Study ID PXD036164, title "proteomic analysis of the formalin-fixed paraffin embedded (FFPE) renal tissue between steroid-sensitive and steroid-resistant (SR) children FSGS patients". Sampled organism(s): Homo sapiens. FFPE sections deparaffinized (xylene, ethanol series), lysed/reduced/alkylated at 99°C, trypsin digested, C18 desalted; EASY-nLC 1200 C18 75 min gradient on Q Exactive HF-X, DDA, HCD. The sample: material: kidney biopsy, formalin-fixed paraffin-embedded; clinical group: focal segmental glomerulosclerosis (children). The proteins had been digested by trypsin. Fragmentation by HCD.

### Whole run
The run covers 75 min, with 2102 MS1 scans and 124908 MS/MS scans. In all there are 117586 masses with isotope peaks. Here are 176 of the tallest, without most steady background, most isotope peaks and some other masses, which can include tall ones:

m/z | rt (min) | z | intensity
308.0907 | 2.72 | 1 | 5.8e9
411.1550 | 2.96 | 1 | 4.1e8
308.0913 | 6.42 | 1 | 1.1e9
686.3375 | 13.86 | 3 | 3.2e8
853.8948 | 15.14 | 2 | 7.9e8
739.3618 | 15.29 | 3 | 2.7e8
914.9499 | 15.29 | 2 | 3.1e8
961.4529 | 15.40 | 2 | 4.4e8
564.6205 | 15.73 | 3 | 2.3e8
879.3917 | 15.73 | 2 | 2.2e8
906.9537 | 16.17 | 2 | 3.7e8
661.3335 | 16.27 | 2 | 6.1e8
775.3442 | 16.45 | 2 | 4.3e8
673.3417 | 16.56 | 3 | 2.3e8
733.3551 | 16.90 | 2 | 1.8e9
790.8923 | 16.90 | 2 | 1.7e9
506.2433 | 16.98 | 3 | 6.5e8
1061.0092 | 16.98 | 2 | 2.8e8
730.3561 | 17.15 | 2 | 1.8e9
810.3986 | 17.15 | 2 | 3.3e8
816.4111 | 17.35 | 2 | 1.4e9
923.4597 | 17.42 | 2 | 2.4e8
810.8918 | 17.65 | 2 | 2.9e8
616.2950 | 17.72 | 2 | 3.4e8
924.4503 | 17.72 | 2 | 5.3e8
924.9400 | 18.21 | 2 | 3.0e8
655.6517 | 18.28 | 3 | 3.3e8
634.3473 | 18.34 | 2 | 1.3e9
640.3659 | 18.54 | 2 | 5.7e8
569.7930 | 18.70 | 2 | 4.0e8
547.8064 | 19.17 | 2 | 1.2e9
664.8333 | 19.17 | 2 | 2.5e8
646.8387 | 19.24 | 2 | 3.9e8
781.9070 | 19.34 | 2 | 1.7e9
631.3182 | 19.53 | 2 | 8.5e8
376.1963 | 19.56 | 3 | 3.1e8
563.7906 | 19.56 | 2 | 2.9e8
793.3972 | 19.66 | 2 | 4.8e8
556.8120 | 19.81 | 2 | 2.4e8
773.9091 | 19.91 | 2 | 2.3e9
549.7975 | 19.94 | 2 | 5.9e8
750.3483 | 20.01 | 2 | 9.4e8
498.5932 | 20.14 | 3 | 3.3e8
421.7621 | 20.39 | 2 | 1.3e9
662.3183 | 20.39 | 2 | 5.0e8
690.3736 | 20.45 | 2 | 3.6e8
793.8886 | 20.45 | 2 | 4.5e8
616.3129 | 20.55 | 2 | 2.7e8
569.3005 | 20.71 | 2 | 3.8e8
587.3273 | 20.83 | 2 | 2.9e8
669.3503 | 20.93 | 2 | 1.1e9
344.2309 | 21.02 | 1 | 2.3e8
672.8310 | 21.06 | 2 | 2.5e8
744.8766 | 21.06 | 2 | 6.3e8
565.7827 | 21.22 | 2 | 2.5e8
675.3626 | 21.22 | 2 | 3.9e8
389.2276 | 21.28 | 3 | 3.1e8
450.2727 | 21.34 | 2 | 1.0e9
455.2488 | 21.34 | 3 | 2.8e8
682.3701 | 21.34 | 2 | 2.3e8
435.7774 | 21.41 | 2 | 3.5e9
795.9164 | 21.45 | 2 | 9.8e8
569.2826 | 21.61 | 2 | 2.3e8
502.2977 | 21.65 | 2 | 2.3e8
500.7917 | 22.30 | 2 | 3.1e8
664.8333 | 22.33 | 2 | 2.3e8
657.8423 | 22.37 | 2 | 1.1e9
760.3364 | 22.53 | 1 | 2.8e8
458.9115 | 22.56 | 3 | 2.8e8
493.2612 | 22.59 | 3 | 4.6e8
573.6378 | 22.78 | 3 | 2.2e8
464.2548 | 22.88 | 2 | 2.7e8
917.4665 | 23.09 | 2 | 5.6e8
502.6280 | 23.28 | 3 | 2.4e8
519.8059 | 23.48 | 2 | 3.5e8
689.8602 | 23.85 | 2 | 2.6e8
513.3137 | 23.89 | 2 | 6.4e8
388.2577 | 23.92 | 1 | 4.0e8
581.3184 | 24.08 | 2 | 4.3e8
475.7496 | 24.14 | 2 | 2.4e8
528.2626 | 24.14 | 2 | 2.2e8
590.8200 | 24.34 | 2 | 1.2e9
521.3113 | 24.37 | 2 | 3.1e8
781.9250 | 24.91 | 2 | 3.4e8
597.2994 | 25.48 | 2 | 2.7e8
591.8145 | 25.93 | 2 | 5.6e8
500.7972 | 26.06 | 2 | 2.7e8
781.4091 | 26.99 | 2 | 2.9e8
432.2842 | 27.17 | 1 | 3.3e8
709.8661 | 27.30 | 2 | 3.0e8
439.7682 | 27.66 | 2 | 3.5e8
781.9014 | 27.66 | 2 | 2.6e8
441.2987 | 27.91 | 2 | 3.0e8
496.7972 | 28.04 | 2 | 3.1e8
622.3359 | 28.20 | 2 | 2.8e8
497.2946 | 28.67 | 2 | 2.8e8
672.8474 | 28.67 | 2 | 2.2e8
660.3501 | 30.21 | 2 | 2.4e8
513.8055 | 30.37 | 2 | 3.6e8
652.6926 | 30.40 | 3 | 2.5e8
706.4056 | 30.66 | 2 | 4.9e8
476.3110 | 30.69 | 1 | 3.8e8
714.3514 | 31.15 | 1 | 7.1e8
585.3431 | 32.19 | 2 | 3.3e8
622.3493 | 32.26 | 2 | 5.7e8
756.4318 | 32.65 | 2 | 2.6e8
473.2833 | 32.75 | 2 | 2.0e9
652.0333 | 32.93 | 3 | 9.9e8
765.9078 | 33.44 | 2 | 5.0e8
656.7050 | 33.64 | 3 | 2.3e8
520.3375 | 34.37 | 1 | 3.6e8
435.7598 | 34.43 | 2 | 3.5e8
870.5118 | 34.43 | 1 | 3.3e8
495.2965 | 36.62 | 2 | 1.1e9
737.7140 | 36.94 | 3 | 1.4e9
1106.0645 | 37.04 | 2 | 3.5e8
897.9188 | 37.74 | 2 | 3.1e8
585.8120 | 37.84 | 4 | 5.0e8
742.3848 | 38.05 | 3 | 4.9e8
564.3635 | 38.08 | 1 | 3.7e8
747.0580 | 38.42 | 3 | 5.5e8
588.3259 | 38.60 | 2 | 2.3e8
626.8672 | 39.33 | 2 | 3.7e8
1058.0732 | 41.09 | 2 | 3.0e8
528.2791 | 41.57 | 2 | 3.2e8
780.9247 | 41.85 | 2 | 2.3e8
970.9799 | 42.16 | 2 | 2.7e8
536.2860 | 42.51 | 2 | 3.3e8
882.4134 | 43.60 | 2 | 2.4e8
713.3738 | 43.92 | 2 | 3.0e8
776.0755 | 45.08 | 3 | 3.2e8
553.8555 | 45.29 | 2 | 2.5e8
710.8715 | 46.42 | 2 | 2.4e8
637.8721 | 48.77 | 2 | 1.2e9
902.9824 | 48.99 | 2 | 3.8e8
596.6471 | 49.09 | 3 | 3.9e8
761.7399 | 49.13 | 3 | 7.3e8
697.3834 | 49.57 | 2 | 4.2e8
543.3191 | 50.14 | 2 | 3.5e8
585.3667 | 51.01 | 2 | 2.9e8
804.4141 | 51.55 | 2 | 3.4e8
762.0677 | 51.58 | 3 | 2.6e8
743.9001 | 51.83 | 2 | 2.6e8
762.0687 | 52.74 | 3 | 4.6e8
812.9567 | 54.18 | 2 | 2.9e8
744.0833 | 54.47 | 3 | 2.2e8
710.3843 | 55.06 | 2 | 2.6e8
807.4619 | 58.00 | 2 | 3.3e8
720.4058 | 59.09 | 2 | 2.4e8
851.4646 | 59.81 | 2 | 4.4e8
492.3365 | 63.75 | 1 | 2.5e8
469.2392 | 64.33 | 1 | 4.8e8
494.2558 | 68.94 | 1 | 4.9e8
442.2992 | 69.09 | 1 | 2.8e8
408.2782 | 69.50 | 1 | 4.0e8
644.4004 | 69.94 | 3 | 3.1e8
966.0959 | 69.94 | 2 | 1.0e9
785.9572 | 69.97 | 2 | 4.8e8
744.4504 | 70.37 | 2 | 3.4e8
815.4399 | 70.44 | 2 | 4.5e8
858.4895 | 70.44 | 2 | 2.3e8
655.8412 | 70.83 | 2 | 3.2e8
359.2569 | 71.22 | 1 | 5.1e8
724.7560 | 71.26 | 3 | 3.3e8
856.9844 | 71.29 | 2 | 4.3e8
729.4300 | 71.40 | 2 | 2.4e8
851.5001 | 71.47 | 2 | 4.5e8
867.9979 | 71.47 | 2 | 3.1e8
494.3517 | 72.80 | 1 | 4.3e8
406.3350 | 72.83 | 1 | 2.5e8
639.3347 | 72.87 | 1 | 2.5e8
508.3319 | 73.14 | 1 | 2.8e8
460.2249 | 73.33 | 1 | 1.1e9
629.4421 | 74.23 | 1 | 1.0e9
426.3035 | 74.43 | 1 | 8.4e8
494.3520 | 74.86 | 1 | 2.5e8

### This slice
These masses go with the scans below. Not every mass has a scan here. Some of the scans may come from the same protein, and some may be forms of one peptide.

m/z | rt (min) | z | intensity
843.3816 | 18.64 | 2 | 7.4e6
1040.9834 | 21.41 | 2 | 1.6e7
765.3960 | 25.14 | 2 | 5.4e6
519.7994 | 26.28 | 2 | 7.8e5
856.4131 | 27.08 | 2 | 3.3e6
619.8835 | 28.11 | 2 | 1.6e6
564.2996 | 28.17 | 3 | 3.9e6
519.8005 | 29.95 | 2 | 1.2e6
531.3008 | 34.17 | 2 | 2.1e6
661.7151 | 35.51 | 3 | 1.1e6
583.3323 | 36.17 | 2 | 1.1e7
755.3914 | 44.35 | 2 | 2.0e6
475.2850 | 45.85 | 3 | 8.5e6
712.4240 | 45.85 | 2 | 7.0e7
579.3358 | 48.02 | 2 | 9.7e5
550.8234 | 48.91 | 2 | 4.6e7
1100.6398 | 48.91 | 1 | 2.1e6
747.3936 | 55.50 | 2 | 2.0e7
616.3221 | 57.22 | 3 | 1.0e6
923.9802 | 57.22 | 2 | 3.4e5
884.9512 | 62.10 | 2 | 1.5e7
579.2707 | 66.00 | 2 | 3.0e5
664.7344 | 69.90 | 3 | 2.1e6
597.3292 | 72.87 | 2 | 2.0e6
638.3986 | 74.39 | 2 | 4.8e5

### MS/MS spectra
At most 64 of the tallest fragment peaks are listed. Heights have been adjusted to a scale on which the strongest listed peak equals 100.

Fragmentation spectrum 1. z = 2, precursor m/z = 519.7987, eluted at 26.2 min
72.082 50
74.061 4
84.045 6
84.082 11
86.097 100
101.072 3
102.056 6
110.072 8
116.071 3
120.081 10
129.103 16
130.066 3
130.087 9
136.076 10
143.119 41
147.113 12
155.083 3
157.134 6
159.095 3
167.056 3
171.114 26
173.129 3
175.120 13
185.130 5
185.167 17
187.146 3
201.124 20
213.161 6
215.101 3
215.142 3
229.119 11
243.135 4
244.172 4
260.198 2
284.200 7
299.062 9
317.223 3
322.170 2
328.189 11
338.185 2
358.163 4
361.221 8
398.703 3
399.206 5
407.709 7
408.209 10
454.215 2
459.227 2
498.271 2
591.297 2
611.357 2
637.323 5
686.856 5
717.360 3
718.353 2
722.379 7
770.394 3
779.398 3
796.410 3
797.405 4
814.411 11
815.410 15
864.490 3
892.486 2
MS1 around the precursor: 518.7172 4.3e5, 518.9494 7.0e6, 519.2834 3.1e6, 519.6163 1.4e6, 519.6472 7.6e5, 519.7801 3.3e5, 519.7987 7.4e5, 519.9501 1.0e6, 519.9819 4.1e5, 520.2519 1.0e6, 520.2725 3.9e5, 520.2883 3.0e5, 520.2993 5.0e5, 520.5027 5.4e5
Peak assignments: y1 +K at 147.113; y2 +L at 260.198; y3 +G at 317.223; y7 at 797.405; y7^2 at 399.206; b6 at 722.379; b7 +G at 779.398; b8 +L at 892.486; y1-18 at 129.103; y1-17 at 130.087; a8 at 864.490; Imm-T at 74.061; Imm-E-18 at 84.045; Imm-K-17 at 84.082; Imm-L/I at 86.097; Imm-E at 102.056; Imm-Y at 136.076
What it could be:
1. KITSEYGLK | 95%
Source protein: Adenylate kinase 9 (AK9, Q5TCS8)

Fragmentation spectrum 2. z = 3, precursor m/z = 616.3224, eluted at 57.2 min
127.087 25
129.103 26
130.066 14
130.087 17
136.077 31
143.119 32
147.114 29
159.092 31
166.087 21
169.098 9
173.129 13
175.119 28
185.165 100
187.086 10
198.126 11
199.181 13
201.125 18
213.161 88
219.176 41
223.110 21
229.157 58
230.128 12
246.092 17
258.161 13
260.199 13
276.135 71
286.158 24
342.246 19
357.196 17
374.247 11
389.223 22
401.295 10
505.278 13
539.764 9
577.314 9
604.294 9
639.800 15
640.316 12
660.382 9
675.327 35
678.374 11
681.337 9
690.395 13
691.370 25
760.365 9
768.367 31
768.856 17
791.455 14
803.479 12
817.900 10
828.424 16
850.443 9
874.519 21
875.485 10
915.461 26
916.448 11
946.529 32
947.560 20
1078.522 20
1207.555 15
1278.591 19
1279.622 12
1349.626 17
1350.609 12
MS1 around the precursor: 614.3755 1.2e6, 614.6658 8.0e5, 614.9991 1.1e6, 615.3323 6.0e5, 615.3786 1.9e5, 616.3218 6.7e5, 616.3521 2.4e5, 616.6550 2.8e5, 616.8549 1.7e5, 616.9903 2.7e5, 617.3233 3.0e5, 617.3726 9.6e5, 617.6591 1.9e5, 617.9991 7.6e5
Peak assignments: y1 +K at 147.114; y2 +I at 260.199; y3 +N at 374.247; y4 +M at 505.278; y5 +W at 691.370; y6 +H at 828.424; y7 +S at 915.461; y8 +Y at 1078.522; y8^2 at 539.764; y9 +E at 1207.555; y9^2 at 604.294; y10 +A at 1278.591; y10^2 at 639.800; y11 +A at 1349.626; y11^2 at 675.327; y12^2 +W at 768.367; y13^2 +V at 817.900; b2 +VL at 213.161; y1-18 at 129.103; y1-17 at 130.087; a2 at 185.165; internal-MN at 246.092; internal-VW-28 at 258.161; internal-VW at 286.158; internal-VWA at 357.196; Imm-Y at 136.077; Imm-W at 159.092
What it could be:
1. VLVWAAEYSHWMNIK | 99%
Source protein: UDP-glucuronosyltransferase 2B7 (UGT2B7, P16662)

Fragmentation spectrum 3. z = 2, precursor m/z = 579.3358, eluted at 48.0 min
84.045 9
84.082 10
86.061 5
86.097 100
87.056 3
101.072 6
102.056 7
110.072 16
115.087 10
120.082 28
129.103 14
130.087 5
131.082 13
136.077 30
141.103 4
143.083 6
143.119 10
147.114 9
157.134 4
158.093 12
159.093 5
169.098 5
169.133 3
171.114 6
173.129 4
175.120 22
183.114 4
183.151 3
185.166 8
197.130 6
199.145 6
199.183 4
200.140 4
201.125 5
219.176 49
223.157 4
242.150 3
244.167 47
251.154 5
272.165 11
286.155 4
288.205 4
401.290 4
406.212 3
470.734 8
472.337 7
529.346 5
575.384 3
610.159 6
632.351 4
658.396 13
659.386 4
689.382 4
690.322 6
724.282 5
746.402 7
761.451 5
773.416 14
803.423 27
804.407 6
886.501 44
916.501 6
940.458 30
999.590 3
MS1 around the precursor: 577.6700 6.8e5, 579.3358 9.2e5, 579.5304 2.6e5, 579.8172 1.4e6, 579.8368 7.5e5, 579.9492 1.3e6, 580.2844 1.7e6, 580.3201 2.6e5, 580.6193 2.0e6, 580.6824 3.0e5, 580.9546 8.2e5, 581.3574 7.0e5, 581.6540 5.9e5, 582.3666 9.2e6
Peak assignments: y1 +R at 175.120; y4 +LIQ at 529.346; y5 +E at 658.396; y6 +D at 773.416; y7 +L at 886.501; y8 +I at 999.590; b2 +[Carbamidomethyl]-TI at 272.165; y1-17 at 158.093; y2-17 at 286.155; a1 at 131.082; a2 at 244.167; Imm-E-18 at 84.045; Imm-L/I at 86.097; Imm-Q at 101.072; Imm-E at 102.056
What it could be:
1. [Carbamidomethyl]-TILDELIQR | 75%
2. none of these | 25%
Source protein: UDP-glucuronosyltransferase 2B7 (UGT2B7, P16662), if the peptide is right

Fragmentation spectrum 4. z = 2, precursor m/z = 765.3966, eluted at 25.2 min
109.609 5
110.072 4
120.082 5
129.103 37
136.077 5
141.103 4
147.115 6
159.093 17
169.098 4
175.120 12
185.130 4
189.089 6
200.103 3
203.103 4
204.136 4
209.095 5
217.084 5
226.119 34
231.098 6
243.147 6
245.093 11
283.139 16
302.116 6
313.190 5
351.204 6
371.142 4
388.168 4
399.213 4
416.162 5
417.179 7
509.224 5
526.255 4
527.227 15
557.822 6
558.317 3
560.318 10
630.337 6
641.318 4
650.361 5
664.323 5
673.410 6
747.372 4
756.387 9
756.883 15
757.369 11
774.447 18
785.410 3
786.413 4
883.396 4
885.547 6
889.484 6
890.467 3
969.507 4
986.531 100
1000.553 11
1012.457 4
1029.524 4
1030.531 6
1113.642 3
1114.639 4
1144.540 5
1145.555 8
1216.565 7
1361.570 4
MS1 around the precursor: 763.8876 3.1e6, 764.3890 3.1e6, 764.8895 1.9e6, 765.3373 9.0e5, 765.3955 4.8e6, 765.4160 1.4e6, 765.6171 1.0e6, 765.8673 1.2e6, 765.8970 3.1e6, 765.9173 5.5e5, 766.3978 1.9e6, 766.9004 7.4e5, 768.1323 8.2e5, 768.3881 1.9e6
Peak assignments: y1 +R at 175.120; y5 at 560.318; y6 +L at 673.410; y7 +T at 774.447; y8 +D at 889.484; y9 +P at 986.531; y10 +K at 1114.639; y10^2 at 557.822; b2 +FD[Dehydrated] at 245.093; b3 +G at 302.116; b4 +N at 416.162; b6 +KP at 641.318; y9-17 at 969.507; b5-18 at 526.255; b5-17 at 527.227; precursor-18^2 at 756.387; precursor-17^2 at 756.883; internal-DT-28 at 189.089; internal-DT at 217.084; internal-NK at 243.147; Imm-F at 120.082
What it could be:
1. FD[Dehydrated]GNKPDTLGLNTR | 85%
2. none of these | 15%
Source protein: UDP-glucuronosyltransferase 2B7 (UGT2B7, P16662) (or a close relative)

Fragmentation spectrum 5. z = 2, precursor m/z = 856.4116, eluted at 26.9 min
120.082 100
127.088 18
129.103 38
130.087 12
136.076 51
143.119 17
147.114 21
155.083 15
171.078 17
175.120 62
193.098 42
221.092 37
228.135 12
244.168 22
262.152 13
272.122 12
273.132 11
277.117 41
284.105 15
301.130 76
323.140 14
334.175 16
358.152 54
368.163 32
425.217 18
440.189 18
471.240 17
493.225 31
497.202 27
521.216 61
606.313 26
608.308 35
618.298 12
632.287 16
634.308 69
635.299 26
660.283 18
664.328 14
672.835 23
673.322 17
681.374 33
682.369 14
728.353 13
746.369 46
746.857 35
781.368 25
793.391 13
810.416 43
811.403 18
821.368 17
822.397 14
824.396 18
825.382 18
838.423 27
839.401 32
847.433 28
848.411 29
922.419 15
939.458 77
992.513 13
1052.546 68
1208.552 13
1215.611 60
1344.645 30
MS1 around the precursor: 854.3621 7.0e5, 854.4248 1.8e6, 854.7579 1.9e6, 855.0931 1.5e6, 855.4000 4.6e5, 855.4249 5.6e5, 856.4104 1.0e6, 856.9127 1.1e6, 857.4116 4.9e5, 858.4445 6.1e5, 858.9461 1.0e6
Peak assignments: y1 +R at 175.120; y2 +S at 262.152; y3 +Y at 425.217; y5 +NK[Methyl] at 681.374; y6 +E at 810.416; y7 +E at 939.458; y8 +I at 1052.546; y9 +Y at 1215.611; y9^2 at 608.308; y10 +E at 1344.645; y10^2 at 672.835; y11^2 +F at 746.369; b2 +GY at 221.092; b3 +F at 368.163; b4 +E at 497.202; y6-17 at 793.391; y7-17 at 922.419; b10-18^2 at 635.299; a2 at 193.098; Imm-F at 120.082; Imm-Y at 136.076
What it could be:
1. GYFEYIEENK[Methyl]YSR | 85%
2. none of these | 15%
Source protein: Heterogeneous nuclear ribonucleoprotein U (HNRNPU, Q00839)

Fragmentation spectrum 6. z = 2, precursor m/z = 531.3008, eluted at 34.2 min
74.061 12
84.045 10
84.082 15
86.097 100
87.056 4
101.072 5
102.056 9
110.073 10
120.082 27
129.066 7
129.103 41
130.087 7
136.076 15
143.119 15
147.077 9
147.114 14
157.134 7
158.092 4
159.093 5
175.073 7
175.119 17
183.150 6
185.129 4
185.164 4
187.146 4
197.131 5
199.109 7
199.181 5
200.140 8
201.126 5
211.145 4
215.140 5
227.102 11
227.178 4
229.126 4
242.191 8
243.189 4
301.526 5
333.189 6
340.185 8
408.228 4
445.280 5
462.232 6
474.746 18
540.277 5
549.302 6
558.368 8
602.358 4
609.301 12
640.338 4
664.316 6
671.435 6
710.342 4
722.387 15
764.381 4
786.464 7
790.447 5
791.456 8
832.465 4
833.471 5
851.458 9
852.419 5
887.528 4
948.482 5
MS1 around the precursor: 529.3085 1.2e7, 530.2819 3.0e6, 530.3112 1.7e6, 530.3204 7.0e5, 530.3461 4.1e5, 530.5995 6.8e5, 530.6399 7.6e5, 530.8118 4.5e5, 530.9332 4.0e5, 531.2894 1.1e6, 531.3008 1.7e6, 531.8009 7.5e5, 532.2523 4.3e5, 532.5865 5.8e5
Peak assignments: y1 +K at 147.114; y4 +NAL at 445.280; y5 +L at 558.368; y8 +TDL at 887.528; b2 +SS at 175.073; y1-18 at 129.103; y1-17 at 130.087; a2 at 147.077; Imm-T at 74.061; Imm-K-17 at 84.082; Imm-L/I at 86.097; Imm-N at 87.056
What it could be:
1. SSTDLLNALK | 90%
Source protein: UDP-glucuronosyltransferase 2B7 (UGT2B7, P16662) (or a close relative)

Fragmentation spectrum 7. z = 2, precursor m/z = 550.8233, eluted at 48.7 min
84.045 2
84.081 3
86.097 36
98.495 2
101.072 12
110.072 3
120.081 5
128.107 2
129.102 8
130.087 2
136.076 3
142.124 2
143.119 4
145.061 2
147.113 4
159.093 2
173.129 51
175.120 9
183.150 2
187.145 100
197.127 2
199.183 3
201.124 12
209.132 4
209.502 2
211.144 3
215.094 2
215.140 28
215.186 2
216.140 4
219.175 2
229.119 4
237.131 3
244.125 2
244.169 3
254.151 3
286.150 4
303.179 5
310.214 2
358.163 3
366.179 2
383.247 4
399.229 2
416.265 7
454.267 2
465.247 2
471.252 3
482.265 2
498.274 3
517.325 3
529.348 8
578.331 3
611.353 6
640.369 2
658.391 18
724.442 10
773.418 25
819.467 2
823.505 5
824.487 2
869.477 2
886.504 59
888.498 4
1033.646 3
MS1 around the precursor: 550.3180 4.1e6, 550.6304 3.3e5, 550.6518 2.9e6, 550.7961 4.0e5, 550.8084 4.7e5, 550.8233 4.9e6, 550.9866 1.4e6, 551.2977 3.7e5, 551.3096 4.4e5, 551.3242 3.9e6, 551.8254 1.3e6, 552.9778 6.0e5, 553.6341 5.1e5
Peak assignments: y1 +R at 175.120; y2 +Q at 303.179; y3 +I at 416.265; y4 +L at 529.348; y5 +E at 658.391; y6 +D at 773.418; y7 +L at 886.504; b2 +TI at 215.140; y2-17 at 286.150; y7-17 at 869.477; b2-18 at 197.127; b3-18 at 310.214; a2 at 187.145; internal-LD-28 at 201.124; internal-LD at 229.119; internal-LDE at 358.163; Imm-E-18 at 84.045; Imm-L/I at 86.097; Imm-Q at 101.072
What it could be:
1. TILDELIQR | 99%
Source protein: UDP-glucuronosyltransferase 2B7 (UGT2B7, P16662)

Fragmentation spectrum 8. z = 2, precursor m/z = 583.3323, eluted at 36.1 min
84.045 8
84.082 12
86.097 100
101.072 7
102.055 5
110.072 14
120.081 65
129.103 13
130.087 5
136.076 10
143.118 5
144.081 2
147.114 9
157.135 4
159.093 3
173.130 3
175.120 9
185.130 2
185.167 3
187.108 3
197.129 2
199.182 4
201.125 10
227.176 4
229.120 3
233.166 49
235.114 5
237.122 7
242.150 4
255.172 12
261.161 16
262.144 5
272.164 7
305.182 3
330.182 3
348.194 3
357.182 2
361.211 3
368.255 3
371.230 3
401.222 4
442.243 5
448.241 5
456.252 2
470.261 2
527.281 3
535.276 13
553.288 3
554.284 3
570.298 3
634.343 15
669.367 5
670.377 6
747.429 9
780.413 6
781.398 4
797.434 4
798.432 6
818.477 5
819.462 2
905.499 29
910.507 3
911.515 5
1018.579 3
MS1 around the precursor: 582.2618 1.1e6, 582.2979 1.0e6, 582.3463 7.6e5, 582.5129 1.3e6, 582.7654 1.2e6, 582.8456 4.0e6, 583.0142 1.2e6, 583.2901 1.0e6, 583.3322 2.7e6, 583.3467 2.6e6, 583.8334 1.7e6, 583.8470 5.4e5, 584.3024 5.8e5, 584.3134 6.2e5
Peak assignments: y1 +K at 147.114; y2 +D at 262.144; y3 +V at 361.211; y4 +S at 448.241; y5 +S at 535.276; y6 +V at 634.343; y7 +I at 747.429; y8 +A at 818.477; y9 +S at 905.499; y10 +L at 1018.579; b2 +FL at 261.161; b3 +S at 348.194; y1-18 at 129.103; y1-17 at 130.087; b3-18 at 330.182; b4-18 at 401.222; a2 at 233.166; internal-AI-28 at 157.135; internal-LS-28 at 173.130; internal-AI at 185.130; internal-VS at 187.108; internal-LS at 201.125; internal-LSA at 272.164; internal-SAIV at 371.230; Imm-K-17 at 84.082; Imm-L/I at 86.097; Imm-F at 120.081
What it could be:
1. FLSAIVSSVDK | 99%
Source protein: Ras GTPase-activating-like protein IQGAP1 (IQGAP1, P46940)

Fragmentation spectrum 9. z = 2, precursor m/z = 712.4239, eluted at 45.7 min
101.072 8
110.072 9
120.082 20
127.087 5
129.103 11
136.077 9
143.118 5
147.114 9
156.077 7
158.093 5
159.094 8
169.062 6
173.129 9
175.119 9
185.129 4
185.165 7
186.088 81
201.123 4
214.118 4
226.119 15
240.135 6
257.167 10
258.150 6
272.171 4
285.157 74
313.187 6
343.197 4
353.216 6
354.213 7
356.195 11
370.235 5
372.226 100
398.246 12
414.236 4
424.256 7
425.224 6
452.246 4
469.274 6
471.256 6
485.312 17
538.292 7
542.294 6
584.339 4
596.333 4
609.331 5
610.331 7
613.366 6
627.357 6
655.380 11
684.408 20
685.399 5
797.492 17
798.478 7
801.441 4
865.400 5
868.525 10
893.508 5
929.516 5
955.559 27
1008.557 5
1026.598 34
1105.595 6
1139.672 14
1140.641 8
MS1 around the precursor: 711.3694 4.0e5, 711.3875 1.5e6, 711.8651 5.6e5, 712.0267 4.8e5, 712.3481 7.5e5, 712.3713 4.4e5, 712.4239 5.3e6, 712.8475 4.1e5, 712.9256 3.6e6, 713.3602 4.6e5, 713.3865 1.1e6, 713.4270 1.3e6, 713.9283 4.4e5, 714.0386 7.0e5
Peak assignments: y1 +K at 147.114; y3 +PQ at 372.226; y4 +I at 485.312; y5 +Q at 613.366; y6 +A at 684.408; y7 +L at 797.492; y8 +A at 868.525; y9 +S at 955.559; y10 +A at 1026.598; y11 +I at 1139.672; b2 +AN at 186.088; b3 +V at 285.157; b4 +I at 398.246; b5 +A at 469.274; b7 +SA at 627.357; y1-18 at 129.103; y2-17 at 258.150; y3-18 at 354.213; y5-17 at 596.333; b2-17 at 169.062; b5-17 at 452.246; b6-18 at 538.292; b7-18 at 609.331; b7-17 at 610.331; a2 at 158.093; internal-IA at 185.129; internal-NV at 214.118; internal-PQ at 226.119; internal-LAQ at 313.187; internal-IASA at 343.197; Imm-Q at 101.072
What it could be:
1. ANVIASALAQIPQK | 99%
Source protein: UDP-glucuronosyltransferase 2B7 (UGT2B7, P16662)

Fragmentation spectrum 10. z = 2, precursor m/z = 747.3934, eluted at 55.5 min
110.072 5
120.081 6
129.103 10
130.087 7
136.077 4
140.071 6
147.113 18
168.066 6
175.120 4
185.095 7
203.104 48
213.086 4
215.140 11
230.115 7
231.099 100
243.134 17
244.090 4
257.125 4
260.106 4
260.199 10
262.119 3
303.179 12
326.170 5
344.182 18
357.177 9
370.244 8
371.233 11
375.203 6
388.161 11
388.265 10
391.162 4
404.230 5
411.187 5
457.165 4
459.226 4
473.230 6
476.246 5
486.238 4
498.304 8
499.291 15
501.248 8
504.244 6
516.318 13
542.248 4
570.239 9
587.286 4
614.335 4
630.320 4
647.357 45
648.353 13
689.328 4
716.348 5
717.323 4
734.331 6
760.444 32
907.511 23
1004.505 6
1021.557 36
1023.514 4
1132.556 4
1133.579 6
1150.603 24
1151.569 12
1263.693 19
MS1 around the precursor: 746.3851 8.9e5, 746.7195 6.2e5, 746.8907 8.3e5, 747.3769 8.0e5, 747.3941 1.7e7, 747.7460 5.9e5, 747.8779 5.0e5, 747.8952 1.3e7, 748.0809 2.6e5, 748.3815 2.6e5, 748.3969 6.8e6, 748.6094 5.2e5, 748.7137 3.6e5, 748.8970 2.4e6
Peak assignments: y1 +K at 147.113; y2 +I at 260.199; y4 +QQ at 516.318; y5 +M at 647.357; y6 +I at 760.444; y7 +F at 907.511; y8 +N at 1021.557; y9 +E at 1150.603; y10 +L at 1263.693; b2 +TE at 231.099; b3 +L at 344.182; b4 +E at 473.230; b6 +NF at 734.331; y1-18 at 129.103; y1-17 at 130.087; y3-17 at 371.233; y4-18 at 498.304; y4-17 at 499.291; y9-17 at 1133.579; b2-18 at 213.086; b3-18 at 326.170; b5-17 at 570.239; b6-17 at 717.323; a2 at 203.104; internal-EL-28 at 215.140; internal-EL at 243.134; internal-QQ at 257.125; internal-MQ at 260.106; internal-NF at 262.119; internal-LEN at 357.177; internal-NFI at 375.203; internal-ENF at 391.162; internal-IMQQ at 501.248; Imm-F at 120.081
What it could be:
1. TELENFIMQQIK | 99%
Source protein: UDP-glucuronosyltransferase 2B7 (UGT2B7, P16662)

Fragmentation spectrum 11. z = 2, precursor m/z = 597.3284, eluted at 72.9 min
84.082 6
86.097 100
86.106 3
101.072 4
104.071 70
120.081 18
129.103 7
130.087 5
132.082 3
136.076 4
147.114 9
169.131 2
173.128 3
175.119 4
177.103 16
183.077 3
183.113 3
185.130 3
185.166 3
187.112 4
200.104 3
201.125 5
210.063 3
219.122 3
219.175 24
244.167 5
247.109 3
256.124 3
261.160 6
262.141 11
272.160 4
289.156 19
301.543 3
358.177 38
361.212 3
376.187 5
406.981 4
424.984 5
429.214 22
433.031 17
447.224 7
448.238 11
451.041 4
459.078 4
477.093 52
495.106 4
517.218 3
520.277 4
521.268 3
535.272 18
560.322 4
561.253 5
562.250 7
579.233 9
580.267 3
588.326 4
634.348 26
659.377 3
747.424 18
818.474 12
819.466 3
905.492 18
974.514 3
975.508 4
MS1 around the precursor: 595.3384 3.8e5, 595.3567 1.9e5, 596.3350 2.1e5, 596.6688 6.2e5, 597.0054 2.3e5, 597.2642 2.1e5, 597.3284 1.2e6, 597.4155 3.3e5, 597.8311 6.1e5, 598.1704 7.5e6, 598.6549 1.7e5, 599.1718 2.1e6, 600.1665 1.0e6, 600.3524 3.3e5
Compared with scan 8, the neutral mass is about 27.99 Da heavier. Recurring here: that scan's y2, y3, y4, y5, y6, y7, y8 and y9. Moved by the same mass: scan 8's b2 to 289.156, b3 to 376.187.
Peak assignments: y1 +K at 147.114; y2 +D at 262.141; y3 +V at 361.212; y4 +S at 448.238; y5 +S at 535.272; y6 +V at 634.348; y7 +I at 747.424; y8 +A at 818.474; y9 +S at 905.492; b2 +[Formyl]-FL at 289.156; b3 +S at 376.187; b4 +A at 447.224; b6 +IV at 659.377; y1-18 at 129.103; y1-17 at 130.087; b3-18 at 358.177; b4-18 at 429.214; a2 at 261.160; precursor-18^2 at 588.326; internal-LS-28 at 173.128; internal-LS-18 at 183.113; internal-AI at 185.130; internal-LS at 201.125; internal-LSA at 272.160; Imm-K-17 at 84.082; Imm-L/I at 86.097; Imm-F at 120.081
What it could be:
1. [Formyl]-FLSAIVSSVDK | 85%
2. none of these | 15%
Source protein: Ras GTPase-activating-like protein IQGAP1 (IQGAP1, P46940)

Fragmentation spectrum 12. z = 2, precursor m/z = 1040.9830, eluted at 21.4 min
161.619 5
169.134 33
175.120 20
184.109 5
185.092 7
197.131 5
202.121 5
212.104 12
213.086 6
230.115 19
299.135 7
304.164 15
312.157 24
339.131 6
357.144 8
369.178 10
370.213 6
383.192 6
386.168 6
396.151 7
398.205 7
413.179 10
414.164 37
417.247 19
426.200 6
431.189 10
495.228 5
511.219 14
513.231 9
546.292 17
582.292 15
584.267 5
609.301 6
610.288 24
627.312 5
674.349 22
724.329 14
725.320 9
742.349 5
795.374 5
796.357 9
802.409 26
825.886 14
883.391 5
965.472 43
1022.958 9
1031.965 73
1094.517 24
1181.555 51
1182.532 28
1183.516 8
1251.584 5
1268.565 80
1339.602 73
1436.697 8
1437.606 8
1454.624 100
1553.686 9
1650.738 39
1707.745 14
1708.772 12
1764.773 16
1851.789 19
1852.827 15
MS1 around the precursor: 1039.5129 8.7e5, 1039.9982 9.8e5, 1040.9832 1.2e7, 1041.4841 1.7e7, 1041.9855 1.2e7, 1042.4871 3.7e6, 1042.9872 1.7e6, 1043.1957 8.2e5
Peak assignments: y1 +R at 175.120; y2 +E at 304.164; y3 +L at 417.247; y4 +E at 546.292; y5 +Q at 674.349; y6 +Q at 802.409; y7 +Y at 965.472; y8 +E at 1094.517; y9 +S at 1181.555; y10 +S at 1268.565; y11 +A at 1339.602; y14^2 +PVD at 825.886; b2 +QT at 230.115; b5 +SGG at 431.189; b7 +PV at 627.312; b8 +D at 742.349; y12-17 at 1437.606; b2-18 at 212.104; b2-17 at 213.086; b3-18 at 299.135; b4-17 at 357.144; b5-18 at 413.179; b5-17 at 414.164; b6-17 at 511.219; b7-18 at 609.301; b7-17 at 610.288; b8-18 at 724.329; b8-17 at 725.320; b9-18 at 795.374; b9-17 at 796.357; b10-17 at 883.391; a2 at 202.121; precursor-18^2 at 1031.965; internal-PV-28 at 169.134; internal-PV at 197.131; internal-PVD at 312.157; internal-GPVD at 369.178; internal-PVDA at 383.192; internal-QQE at 386.168
What it could be:
1. QTSGGPVDASSEYQQELER | 99%
Source protein: ATP synthase peripheral stalk subunit F6, mitochondrial (ATP5PF, P18859)

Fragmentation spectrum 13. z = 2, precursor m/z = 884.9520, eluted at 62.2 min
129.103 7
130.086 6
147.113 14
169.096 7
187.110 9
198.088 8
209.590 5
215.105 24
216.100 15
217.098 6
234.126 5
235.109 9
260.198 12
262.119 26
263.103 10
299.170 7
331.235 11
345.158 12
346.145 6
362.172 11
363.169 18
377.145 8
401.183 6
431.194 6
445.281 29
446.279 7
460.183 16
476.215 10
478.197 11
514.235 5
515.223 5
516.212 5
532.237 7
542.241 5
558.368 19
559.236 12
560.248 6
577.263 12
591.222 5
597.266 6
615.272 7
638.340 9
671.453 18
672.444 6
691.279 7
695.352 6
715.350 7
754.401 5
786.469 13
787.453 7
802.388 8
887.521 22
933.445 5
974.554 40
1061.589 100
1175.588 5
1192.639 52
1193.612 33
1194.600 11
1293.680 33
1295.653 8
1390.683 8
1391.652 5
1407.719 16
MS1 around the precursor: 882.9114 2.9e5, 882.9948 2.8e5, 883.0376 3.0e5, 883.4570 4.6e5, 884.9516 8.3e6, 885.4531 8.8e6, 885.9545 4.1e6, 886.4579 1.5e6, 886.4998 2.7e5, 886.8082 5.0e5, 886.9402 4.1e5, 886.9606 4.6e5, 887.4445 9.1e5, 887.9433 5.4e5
Against scan 6, this peptide measures about 707.30 Da heavier. The peaks in common include that scan's y1, y4, y5 and y8.
Peak assignments: y1 +K at 147.113; y2 +L at 260.198; y3 +A at 331.235; y4 +N at 445.281; y5 +L at 558.368; y6 +L at 671.453; y7 +D at 786.469; y8 +T at 887.521; y9 +S at 974.554; y10 +S at 1061.589; y11 +M at 1192.639; y12 +T at 1293.680; y13 +N at 1407.719; b2 +VD at 215.105; b3 +F at 362.172; b4 +N at 476.215; b5 +T at 577.263; y1-18 at 129.103; y1-17 at 130.086; y12-18^2 at 638.340; y13-17 at 1390.683; y13-18^2 at 695.352; b6-17 at 691.279; a2 at 187.110; internal-NT-18 at 198.088; internal-NT at 216.100; internal-FN-28 at 234.126; internal-DF-28 at 235.109; internal-FN at 262.119; internal-DF at 263.103; internal-LNA at 299.170; internal-FNT-18 at 345.158; internal-FNT at 363.169; internal-DFN at 377.145; internal-DFNT at 478.197
What it could be:
1. VDFNTMSSTDLLNALK | 99%
Source protein: UDP-glucuronosyltransferase 2B7 (UGT2B7, P16662) (or a close relative)

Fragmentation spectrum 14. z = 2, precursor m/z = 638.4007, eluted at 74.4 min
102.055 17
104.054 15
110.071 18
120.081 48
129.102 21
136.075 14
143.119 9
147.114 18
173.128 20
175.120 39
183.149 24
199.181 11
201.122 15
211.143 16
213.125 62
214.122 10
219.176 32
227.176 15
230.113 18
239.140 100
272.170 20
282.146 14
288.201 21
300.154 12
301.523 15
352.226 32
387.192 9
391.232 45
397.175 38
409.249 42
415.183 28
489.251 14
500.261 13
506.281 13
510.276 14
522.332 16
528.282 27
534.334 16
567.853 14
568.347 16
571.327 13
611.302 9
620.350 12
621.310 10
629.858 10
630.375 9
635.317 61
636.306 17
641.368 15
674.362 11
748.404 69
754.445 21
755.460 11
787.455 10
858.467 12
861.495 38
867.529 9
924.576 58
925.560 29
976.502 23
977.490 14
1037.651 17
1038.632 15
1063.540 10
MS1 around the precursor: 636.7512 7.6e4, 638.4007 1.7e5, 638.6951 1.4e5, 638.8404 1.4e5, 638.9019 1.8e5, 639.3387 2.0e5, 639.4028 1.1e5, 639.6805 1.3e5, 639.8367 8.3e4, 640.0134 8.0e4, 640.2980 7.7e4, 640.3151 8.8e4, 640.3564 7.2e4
Peak assignments: y1 +K at 147.114; y3 +PF at 391.232; y5 +LH at 641.368; y7 +LL at 867.529; y8 +G at 924.576; y9 +L at 1037.651; y10^2 +P at 567.853; b2 +[Formyl]-LP at 239.140; b3 +L at 352.226; b4 +G at 409.249; b5 +L at 522.332; y1-18 at 129.102; a2 at 211.143; Imm-H at 110.071; Imm-F at 120.081
What it could be:
1. [Formyl]-LPLGLLLHPFK | 90%
Source protein: Protein transport protein Sec24A (SEC24A, O95486)

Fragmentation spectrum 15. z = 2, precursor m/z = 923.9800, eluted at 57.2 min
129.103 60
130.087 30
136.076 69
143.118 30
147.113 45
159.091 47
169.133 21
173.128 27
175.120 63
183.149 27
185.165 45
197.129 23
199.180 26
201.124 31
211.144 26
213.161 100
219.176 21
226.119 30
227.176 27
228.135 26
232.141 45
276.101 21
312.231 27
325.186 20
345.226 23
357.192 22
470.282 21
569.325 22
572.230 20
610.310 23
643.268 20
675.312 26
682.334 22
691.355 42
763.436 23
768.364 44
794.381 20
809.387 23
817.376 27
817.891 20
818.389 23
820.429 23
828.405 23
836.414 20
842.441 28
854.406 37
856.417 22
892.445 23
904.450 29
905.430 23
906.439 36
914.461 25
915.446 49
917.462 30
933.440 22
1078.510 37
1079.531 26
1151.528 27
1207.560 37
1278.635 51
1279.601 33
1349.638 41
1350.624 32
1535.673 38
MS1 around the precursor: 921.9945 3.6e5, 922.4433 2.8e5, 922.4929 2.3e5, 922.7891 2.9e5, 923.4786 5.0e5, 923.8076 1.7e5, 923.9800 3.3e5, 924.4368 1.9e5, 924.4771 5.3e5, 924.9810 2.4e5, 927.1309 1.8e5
The same neutral mass as scan 2, in a different charge state and at about the same time. Recurring here: that scan's y6, y7, y8, y9, y11, y11^2, y12^2 and y13^2.
Peak assignments: y1 +K at 147.113; y5 at 691.355; y6 +H at 828.405; y7 +S at 915.446; y8 +Y at 1078.510; y9 +E at 1207.560; y11 +AA at 1349.638; y11^2 at 675.312; y12^2 +W at 768.364; y13^2 +V at 817.891; b2 +VL at 213.161; b3 +V at 312.231; b13^2 at 794.381; y1-18 at 129.103; y1-17 at 130.087; y13-17^2 at 809.387; b8-18 at 914.461; a2 at 185.165; internal-VWA at 357.192; Imm-Y at 136.076; Imm-W at 159.091; y13^2 13C at 818.389
What it could be:
1. VLVWAAEYSHWMNIK | 99%
Source protein: UDP-glucuronosyltransferase 2B7 (UGT2B7, P16662)

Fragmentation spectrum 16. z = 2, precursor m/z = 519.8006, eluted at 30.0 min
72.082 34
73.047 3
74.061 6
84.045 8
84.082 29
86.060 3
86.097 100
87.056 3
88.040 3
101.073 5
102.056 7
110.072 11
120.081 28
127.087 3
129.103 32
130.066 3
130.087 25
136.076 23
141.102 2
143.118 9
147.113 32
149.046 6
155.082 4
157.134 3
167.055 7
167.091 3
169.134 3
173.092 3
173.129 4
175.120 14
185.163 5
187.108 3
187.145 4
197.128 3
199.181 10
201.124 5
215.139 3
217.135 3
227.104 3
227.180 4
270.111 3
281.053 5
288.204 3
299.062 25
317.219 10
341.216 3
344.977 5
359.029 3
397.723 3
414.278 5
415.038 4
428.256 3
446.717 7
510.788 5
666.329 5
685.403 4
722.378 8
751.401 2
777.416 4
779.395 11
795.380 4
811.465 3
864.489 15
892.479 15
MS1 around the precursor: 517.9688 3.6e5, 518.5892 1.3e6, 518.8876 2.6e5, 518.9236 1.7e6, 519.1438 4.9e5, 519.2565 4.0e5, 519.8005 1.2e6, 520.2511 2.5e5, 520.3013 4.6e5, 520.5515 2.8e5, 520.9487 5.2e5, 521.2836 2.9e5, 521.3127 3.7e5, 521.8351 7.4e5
The same precursor as scan 1, but 4 min later. Shared peaks include scan 1's b6, b7, b8, y1 and y3.
Peak assignments: y1 +K at 147.113; y3 +GL at 317.219; b6 at 722.378; b7 +G at 779.395; b8 +L at 892.479; y1-18 at 129.103; y1-17 at 130.087; a7 at 751.401; a8 at 864.489; precursor-18^2 at 510.788; Imm-T at 74.061; Imm-E-18 at 84.045; Imm-K-17 at 84.082; Imm-L/I at 86.097; Imm-E at 102.056; Imm-Y at 136.076
What it could be:
1. KITSEYGLK | 75%
2. none of these | 25%
Source protein: Adenylate kinase 9 (AK9, Q5TCS8), if the peptide is right

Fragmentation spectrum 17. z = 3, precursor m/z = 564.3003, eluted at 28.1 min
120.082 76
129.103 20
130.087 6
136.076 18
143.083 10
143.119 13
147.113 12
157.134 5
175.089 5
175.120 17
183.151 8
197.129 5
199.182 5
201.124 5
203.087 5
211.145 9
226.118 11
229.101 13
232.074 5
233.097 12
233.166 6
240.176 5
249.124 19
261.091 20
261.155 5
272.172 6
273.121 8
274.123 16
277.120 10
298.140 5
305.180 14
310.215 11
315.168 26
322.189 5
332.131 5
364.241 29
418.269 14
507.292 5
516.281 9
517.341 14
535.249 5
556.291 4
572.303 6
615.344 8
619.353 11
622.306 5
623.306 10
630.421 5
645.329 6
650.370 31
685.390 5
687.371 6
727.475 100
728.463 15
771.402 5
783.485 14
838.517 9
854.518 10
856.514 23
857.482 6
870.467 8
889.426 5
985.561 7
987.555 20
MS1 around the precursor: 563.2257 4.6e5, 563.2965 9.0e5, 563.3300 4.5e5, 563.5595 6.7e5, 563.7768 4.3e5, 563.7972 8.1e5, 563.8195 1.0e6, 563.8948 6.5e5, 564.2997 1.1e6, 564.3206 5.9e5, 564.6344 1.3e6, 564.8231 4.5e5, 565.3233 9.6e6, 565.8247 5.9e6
Peak assignments: y3 +PQA at 315.168; y5 +EK at 572.303; y6 +I at 685.390; y11^2 at 650.370; b2 +FE at 277.120; y3-17 at 298.140; a2 at 249.124; internal-PK[Methyl]FE at 516.281; Imm-F at 120.082
What it could be:
1. FEDPK[Methyl]FEVIEKPQA | 25%
2. FEDPKFE[Methyl]VIEKPQA | 10%
3. none of these | 65%
Source protein: ATP synthase peripheral stalk subunit F6, mitochondrial (ATP5PF, P18859), if the peptide is right

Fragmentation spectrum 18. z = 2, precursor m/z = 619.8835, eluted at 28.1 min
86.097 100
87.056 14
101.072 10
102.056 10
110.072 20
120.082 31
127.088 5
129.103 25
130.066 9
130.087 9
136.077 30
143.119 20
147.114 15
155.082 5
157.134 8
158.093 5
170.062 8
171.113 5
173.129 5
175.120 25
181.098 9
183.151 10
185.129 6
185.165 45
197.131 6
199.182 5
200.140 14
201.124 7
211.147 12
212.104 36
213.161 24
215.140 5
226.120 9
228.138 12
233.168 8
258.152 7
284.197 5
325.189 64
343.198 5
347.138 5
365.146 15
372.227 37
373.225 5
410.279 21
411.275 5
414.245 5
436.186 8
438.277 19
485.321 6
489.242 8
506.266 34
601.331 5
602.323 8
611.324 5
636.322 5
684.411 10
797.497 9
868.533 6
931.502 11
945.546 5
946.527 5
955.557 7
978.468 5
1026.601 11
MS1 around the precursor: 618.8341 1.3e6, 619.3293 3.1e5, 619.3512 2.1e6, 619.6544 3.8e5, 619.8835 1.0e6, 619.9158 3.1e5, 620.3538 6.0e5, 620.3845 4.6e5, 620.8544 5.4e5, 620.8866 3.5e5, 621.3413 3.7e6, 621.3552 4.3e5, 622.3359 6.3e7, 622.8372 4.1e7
Relative to scan 9, the neutral mass is about 185.08 Da lighter. The peaks in common include that scan's y1, y3, y6, y7, y8, y9 and y10. Moved by the same mass: scan 9's b4 to 213.161 (b2 here), b5 to 284.197 (b3 here).
Peak assignments: y1 +K at 147.114; y3 +PQ at 372.227; y6 +AQI at 684.411; y7 +L at 797.497; y8 +A at 868.533; y9 +S at 955.557; y10 +A at 1026.601; b2 +VI at 213.161; b3 +A at 284.197; y1-18 at 129.103; y1-17 at 130.087; a2 at 185.165; internal-IASA at 343.198; Imm-L/I at 86.097; Imm-Q at 101.072
What it could be:
1. VIASALAQIPQK | 99%
Source protein: UDP-glucuronosyltransferase 2B7 (UGT2B7, P16662)

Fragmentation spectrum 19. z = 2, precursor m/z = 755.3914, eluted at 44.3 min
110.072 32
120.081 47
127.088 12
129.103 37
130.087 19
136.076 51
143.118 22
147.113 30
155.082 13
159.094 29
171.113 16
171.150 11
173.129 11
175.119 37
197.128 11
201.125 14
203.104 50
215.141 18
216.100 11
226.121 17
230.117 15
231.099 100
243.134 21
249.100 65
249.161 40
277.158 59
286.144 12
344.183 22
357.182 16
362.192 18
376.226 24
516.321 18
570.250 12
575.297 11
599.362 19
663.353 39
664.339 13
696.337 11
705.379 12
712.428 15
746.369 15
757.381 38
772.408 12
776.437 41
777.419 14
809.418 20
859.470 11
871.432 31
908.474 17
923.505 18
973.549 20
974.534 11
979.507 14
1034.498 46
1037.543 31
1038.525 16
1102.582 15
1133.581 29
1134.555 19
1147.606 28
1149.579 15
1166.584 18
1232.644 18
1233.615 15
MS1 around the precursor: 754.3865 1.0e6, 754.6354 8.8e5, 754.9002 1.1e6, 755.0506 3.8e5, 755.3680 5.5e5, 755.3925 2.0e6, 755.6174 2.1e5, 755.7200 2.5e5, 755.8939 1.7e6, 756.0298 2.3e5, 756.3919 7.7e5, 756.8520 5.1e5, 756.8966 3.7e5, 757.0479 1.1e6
Compared with scan 10, this peptide measures about 16.00 Da heavier. The peaks in common include that scan's b2, b3, y1 and y4. Shifted by that mass: that scan's y5 to 663.353, y6 to 776.437, y7 to 923.505, y8 to 1037.543, y9 to 1166.584.
Peak assignments: y1 +K at 147.113; y4 +QQI at 516.321; y5 +M[Oxidation] at 663.353; y6 +I at 776.437; y7 +F at 923.505; y8 +N at 1037.543; y9 +E at 1166.584; b2 +TE at 231.099; b3 +L at 344.183; y1-18 at 129.103; y1-17 at 130.087; y8-64 at 973.549; a2 at 203.104; Imm-F at 120.081
What it could be:
1. TELENFIM[Oxidation]QQIK | 99%
Source protein: UDP-glucuronosyltransferase 2B7 (UGT2B7, P16662)

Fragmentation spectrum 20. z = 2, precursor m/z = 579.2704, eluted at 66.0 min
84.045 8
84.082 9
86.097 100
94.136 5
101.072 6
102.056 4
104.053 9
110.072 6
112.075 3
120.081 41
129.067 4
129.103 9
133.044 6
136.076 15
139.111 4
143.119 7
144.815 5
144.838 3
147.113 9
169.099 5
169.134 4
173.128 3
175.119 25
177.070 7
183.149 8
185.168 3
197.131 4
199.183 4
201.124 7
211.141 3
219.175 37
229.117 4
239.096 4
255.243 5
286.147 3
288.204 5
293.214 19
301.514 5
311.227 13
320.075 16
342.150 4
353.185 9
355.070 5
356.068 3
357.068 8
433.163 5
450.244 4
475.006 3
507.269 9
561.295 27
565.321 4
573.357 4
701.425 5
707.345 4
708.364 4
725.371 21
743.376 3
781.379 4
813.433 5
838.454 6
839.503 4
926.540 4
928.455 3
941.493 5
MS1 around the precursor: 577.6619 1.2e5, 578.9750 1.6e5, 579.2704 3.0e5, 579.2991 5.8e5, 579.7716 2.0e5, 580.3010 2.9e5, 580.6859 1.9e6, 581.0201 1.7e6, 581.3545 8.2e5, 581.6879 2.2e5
Peak assignments: y1 +R at 175.119; y3 +FQ at 450.244; y4 +G at 507.269; y6 +FA at 725.371; y7 +L at 838.454; b2 +[Formyl]-MC[Carbamidomethyl] at 320.075; b3 +L at 433.163; y2-17 at 286.147; internal-AG at 129.067; Imm-Q-17 at 84.045; Imm-L/I at 86.097; Imm-Q at 101.072; Imm-M at 104.053; Imm-F at 120.081; Imm-C(cam) at 133.044
What it could be:
1. [Formyl]-MC[Carbamidomethyl]LFAGFQR | 90%
Source protein: Heterogeneous nuclear ribonucleoprotein U (HNRNPU, Q00839)

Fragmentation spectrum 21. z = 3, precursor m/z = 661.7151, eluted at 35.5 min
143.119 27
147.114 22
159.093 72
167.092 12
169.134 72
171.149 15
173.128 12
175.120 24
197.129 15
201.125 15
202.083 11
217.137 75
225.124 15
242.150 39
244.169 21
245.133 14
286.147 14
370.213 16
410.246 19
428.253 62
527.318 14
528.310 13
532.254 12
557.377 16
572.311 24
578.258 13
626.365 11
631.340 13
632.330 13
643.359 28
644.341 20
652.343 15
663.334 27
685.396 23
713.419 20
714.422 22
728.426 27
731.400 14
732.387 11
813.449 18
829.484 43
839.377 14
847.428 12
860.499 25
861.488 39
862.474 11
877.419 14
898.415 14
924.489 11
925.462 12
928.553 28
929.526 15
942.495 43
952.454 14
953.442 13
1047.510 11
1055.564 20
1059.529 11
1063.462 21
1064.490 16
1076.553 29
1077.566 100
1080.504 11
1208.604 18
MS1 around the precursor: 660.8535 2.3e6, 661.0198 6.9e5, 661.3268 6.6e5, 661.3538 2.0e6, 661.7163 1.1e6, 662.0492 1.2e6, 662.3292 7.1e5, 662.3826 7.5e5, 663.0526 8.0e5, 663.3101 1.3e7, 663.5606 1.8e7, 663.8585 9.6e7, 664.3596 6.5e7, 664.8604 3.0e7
Peak assignments: y1 +K at 147.114; y5 at 557.377; y7 +GN at 728.426; y8 +T at 829.484; y9 +V at 928.553; b5 at 572.311; b6 +I at 685.396; b7 +Q at 813.449; b8 +E at 942.495; b9 +I at 1055.564; b16^2 at 862.474; b8-18 at 924.489; b8-17 at 925.462; internal-QIQ at 370.213
What it could be:
1. SK[Methyl]VDQIQEIVTGNPTVIK | 65%
2. SKVD[Methyl]QIQEIVTGNPTVIK | 20%
3. none of these | 15%
Source protein: Ras GTPase-activating-like protein IQGAP1 (IQGAP1, P46940)

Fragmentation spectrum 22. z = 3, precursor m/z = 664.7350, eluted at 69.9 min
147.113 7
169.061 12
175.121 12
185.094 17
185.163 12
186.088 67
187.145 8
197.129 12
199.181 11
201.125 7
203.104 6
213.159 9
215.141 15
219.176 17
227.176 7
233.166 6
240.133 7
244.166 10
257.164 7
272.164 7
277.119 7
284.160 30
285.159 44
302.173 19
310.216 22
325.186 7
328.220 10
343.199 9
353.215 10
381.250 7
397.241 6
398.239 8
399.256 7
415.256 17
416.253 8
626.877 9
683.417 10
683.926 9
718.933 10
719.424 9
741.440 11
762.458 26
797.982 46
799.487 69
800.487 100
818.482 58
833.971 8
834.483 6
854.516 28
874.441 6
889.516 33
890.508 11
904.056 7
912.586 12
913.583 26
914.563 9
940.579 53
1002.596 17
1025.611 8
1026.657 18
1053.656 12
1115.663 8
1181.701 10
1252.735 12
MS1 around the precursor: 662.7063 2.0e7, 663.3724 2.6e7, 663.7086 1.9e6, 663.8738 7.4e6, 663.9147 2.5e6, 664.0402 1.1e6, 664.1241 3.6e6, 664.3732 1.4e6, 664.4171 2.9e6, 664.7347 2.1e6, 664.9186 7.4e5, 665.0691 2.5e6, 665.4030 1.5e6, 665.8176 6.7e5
Against scan 9, this peptide measures about 568.35 Da heavier. The peaks in common include scan 9's b2, b3 and b4. Shifted by that mass: scan 9's y3 to 940.579 (y7 here), y4 to 1053.656 (y8 here), y5 to 1181.701 (y9 here), y6 to 1252.735 (y10 here).
Peak assignments: y1 +R at 175.121; y7 at 940.579; y8 +I at 1053.656; y9 +Q at 1181.701; y10 +A at 1252.735; y10^2 at 626.877; y11^2 +L at 683.417; y12^2 +A at 718.933; y13^2 +S at 762.458; y14^2 +A at 797.982; y15^2 +I at 854.516; y16^2 +V at 904.056; b2 +AN at 186.088; b3 +V at 285.159; b4 +I at 398.239; b2-17 at 169.061; a3 at 257.164; internal-IASA at 343.199
What it could be:
1. ANVIASALAQIPQK[Methyl]VLWR | 80%
2. none of these | 20%
Source protein: UDP-glucuronosyltransferase 2B7 (UGT2B7, P16662), if the peptide is right

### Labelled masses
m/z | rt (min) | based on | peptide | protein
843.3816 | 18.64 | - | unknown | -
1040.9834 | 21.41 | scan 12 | QTSGGPVDASSEYQQELER | ATP5PF
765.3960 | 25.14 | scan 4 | FD[Dehydrated]GNKPDTLGLNTR | UGT2B7 (or a close relative)
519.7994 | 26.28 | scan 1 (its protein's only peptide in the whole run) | KITSEYGLK | AK9 (rests on one peptide)
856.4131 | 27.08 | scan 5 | GYFEYIEENK[Methyl]YSR | HNRNPU
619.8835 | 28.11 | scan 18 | VIASALAQIPQK | UGT2B7
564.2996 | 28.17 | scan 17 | FEDPK[Methyl]FEVIEKPQA (only a guess) | ATP5PF, if the peptide is right
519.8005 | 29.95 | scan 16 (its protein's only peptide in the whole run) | KITSEYGLK (uncertain) | AK9, if the peptide is right (rests on one peptide)
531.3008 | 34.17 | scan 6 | SSTDLLNALK | UGT2B7 (or a close relative)
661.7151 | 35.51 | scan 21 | SK[Methyl]VDQIQEIVTGNPTVIK (site uncertain) | IQGAP1
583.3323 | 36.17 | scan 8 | FLSAIVSSVDK | IQGAP1
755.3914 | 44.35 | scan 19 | TELENFIM[Oxidation]QQIK | UGT2B7
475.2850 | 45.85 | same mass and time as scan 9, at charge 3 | ANVIASALAQIPQK | UGT2B7
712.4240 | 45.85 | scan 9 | ANVIASALAQIPQK | UGT2B7
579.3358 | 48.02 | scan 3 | [Carbamidomethyl]-TILDELIQR (uncertain) | UGT2B7, if the peptide is right
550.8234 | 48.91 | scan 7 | TILDELIQR | UGT2B7
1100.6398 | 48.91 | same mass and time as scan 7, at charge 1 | TILDELIQR | UGT2B7
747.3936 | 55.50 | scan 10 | TELENFIMQQIK | UGT2B7
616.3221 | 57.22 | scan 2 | VLVWAAEYSHWMNIK | UGT2B7
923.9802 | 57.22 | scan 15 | VLVWAAEYSHWMNIK | UGT2B7
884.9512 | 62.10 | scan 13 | VDFNTMSSTDLLNALK | UGT2B7 (or a close relative)
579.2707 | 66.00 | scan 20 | [Formyl]-MC[Carbamidomethyl]LFAGFQR | HNRNPU
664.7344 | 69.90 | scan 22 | ANVIASALAQIPQK[Methyl]VLWR (uncertain) | UGT2B7, if the peptide is right
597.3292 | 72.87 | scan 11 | [Formyl]-FLSAIVSSVDK | IQGAP1
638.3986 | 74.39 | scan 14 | [Formyl]-LPLGLLLHPFK | SEC24A

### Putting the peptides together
- Scans 2, 4, 6, 7, 9, 10, 13, 15, 18 and 19: 8 peptides of UDP-glucuronosyltransferase 2B7 (UGT2B7, P16662). These scans cover residues 26-49, 84-95, 321-334, 339-352 and 415-430 of its 529 residues. 3 of the peptides could also come from a close relative. Scans 3 and 22 may belong here too.
- Scans 5 and 20: 2 peptides of Heterogeneous nuclear ribonucleoprotein U (HNRNPU, Q00839). These scans cover residues 256-268 and 593-601 of its 825 residues.
- Scans 8, 11 and 21: 2 peptides of Ras GTPase-activating-like protein IQGAP1 (IQGAP1, P46940). These scans cover residues 1036-1053 and 1145-1155 of its 1657 residues.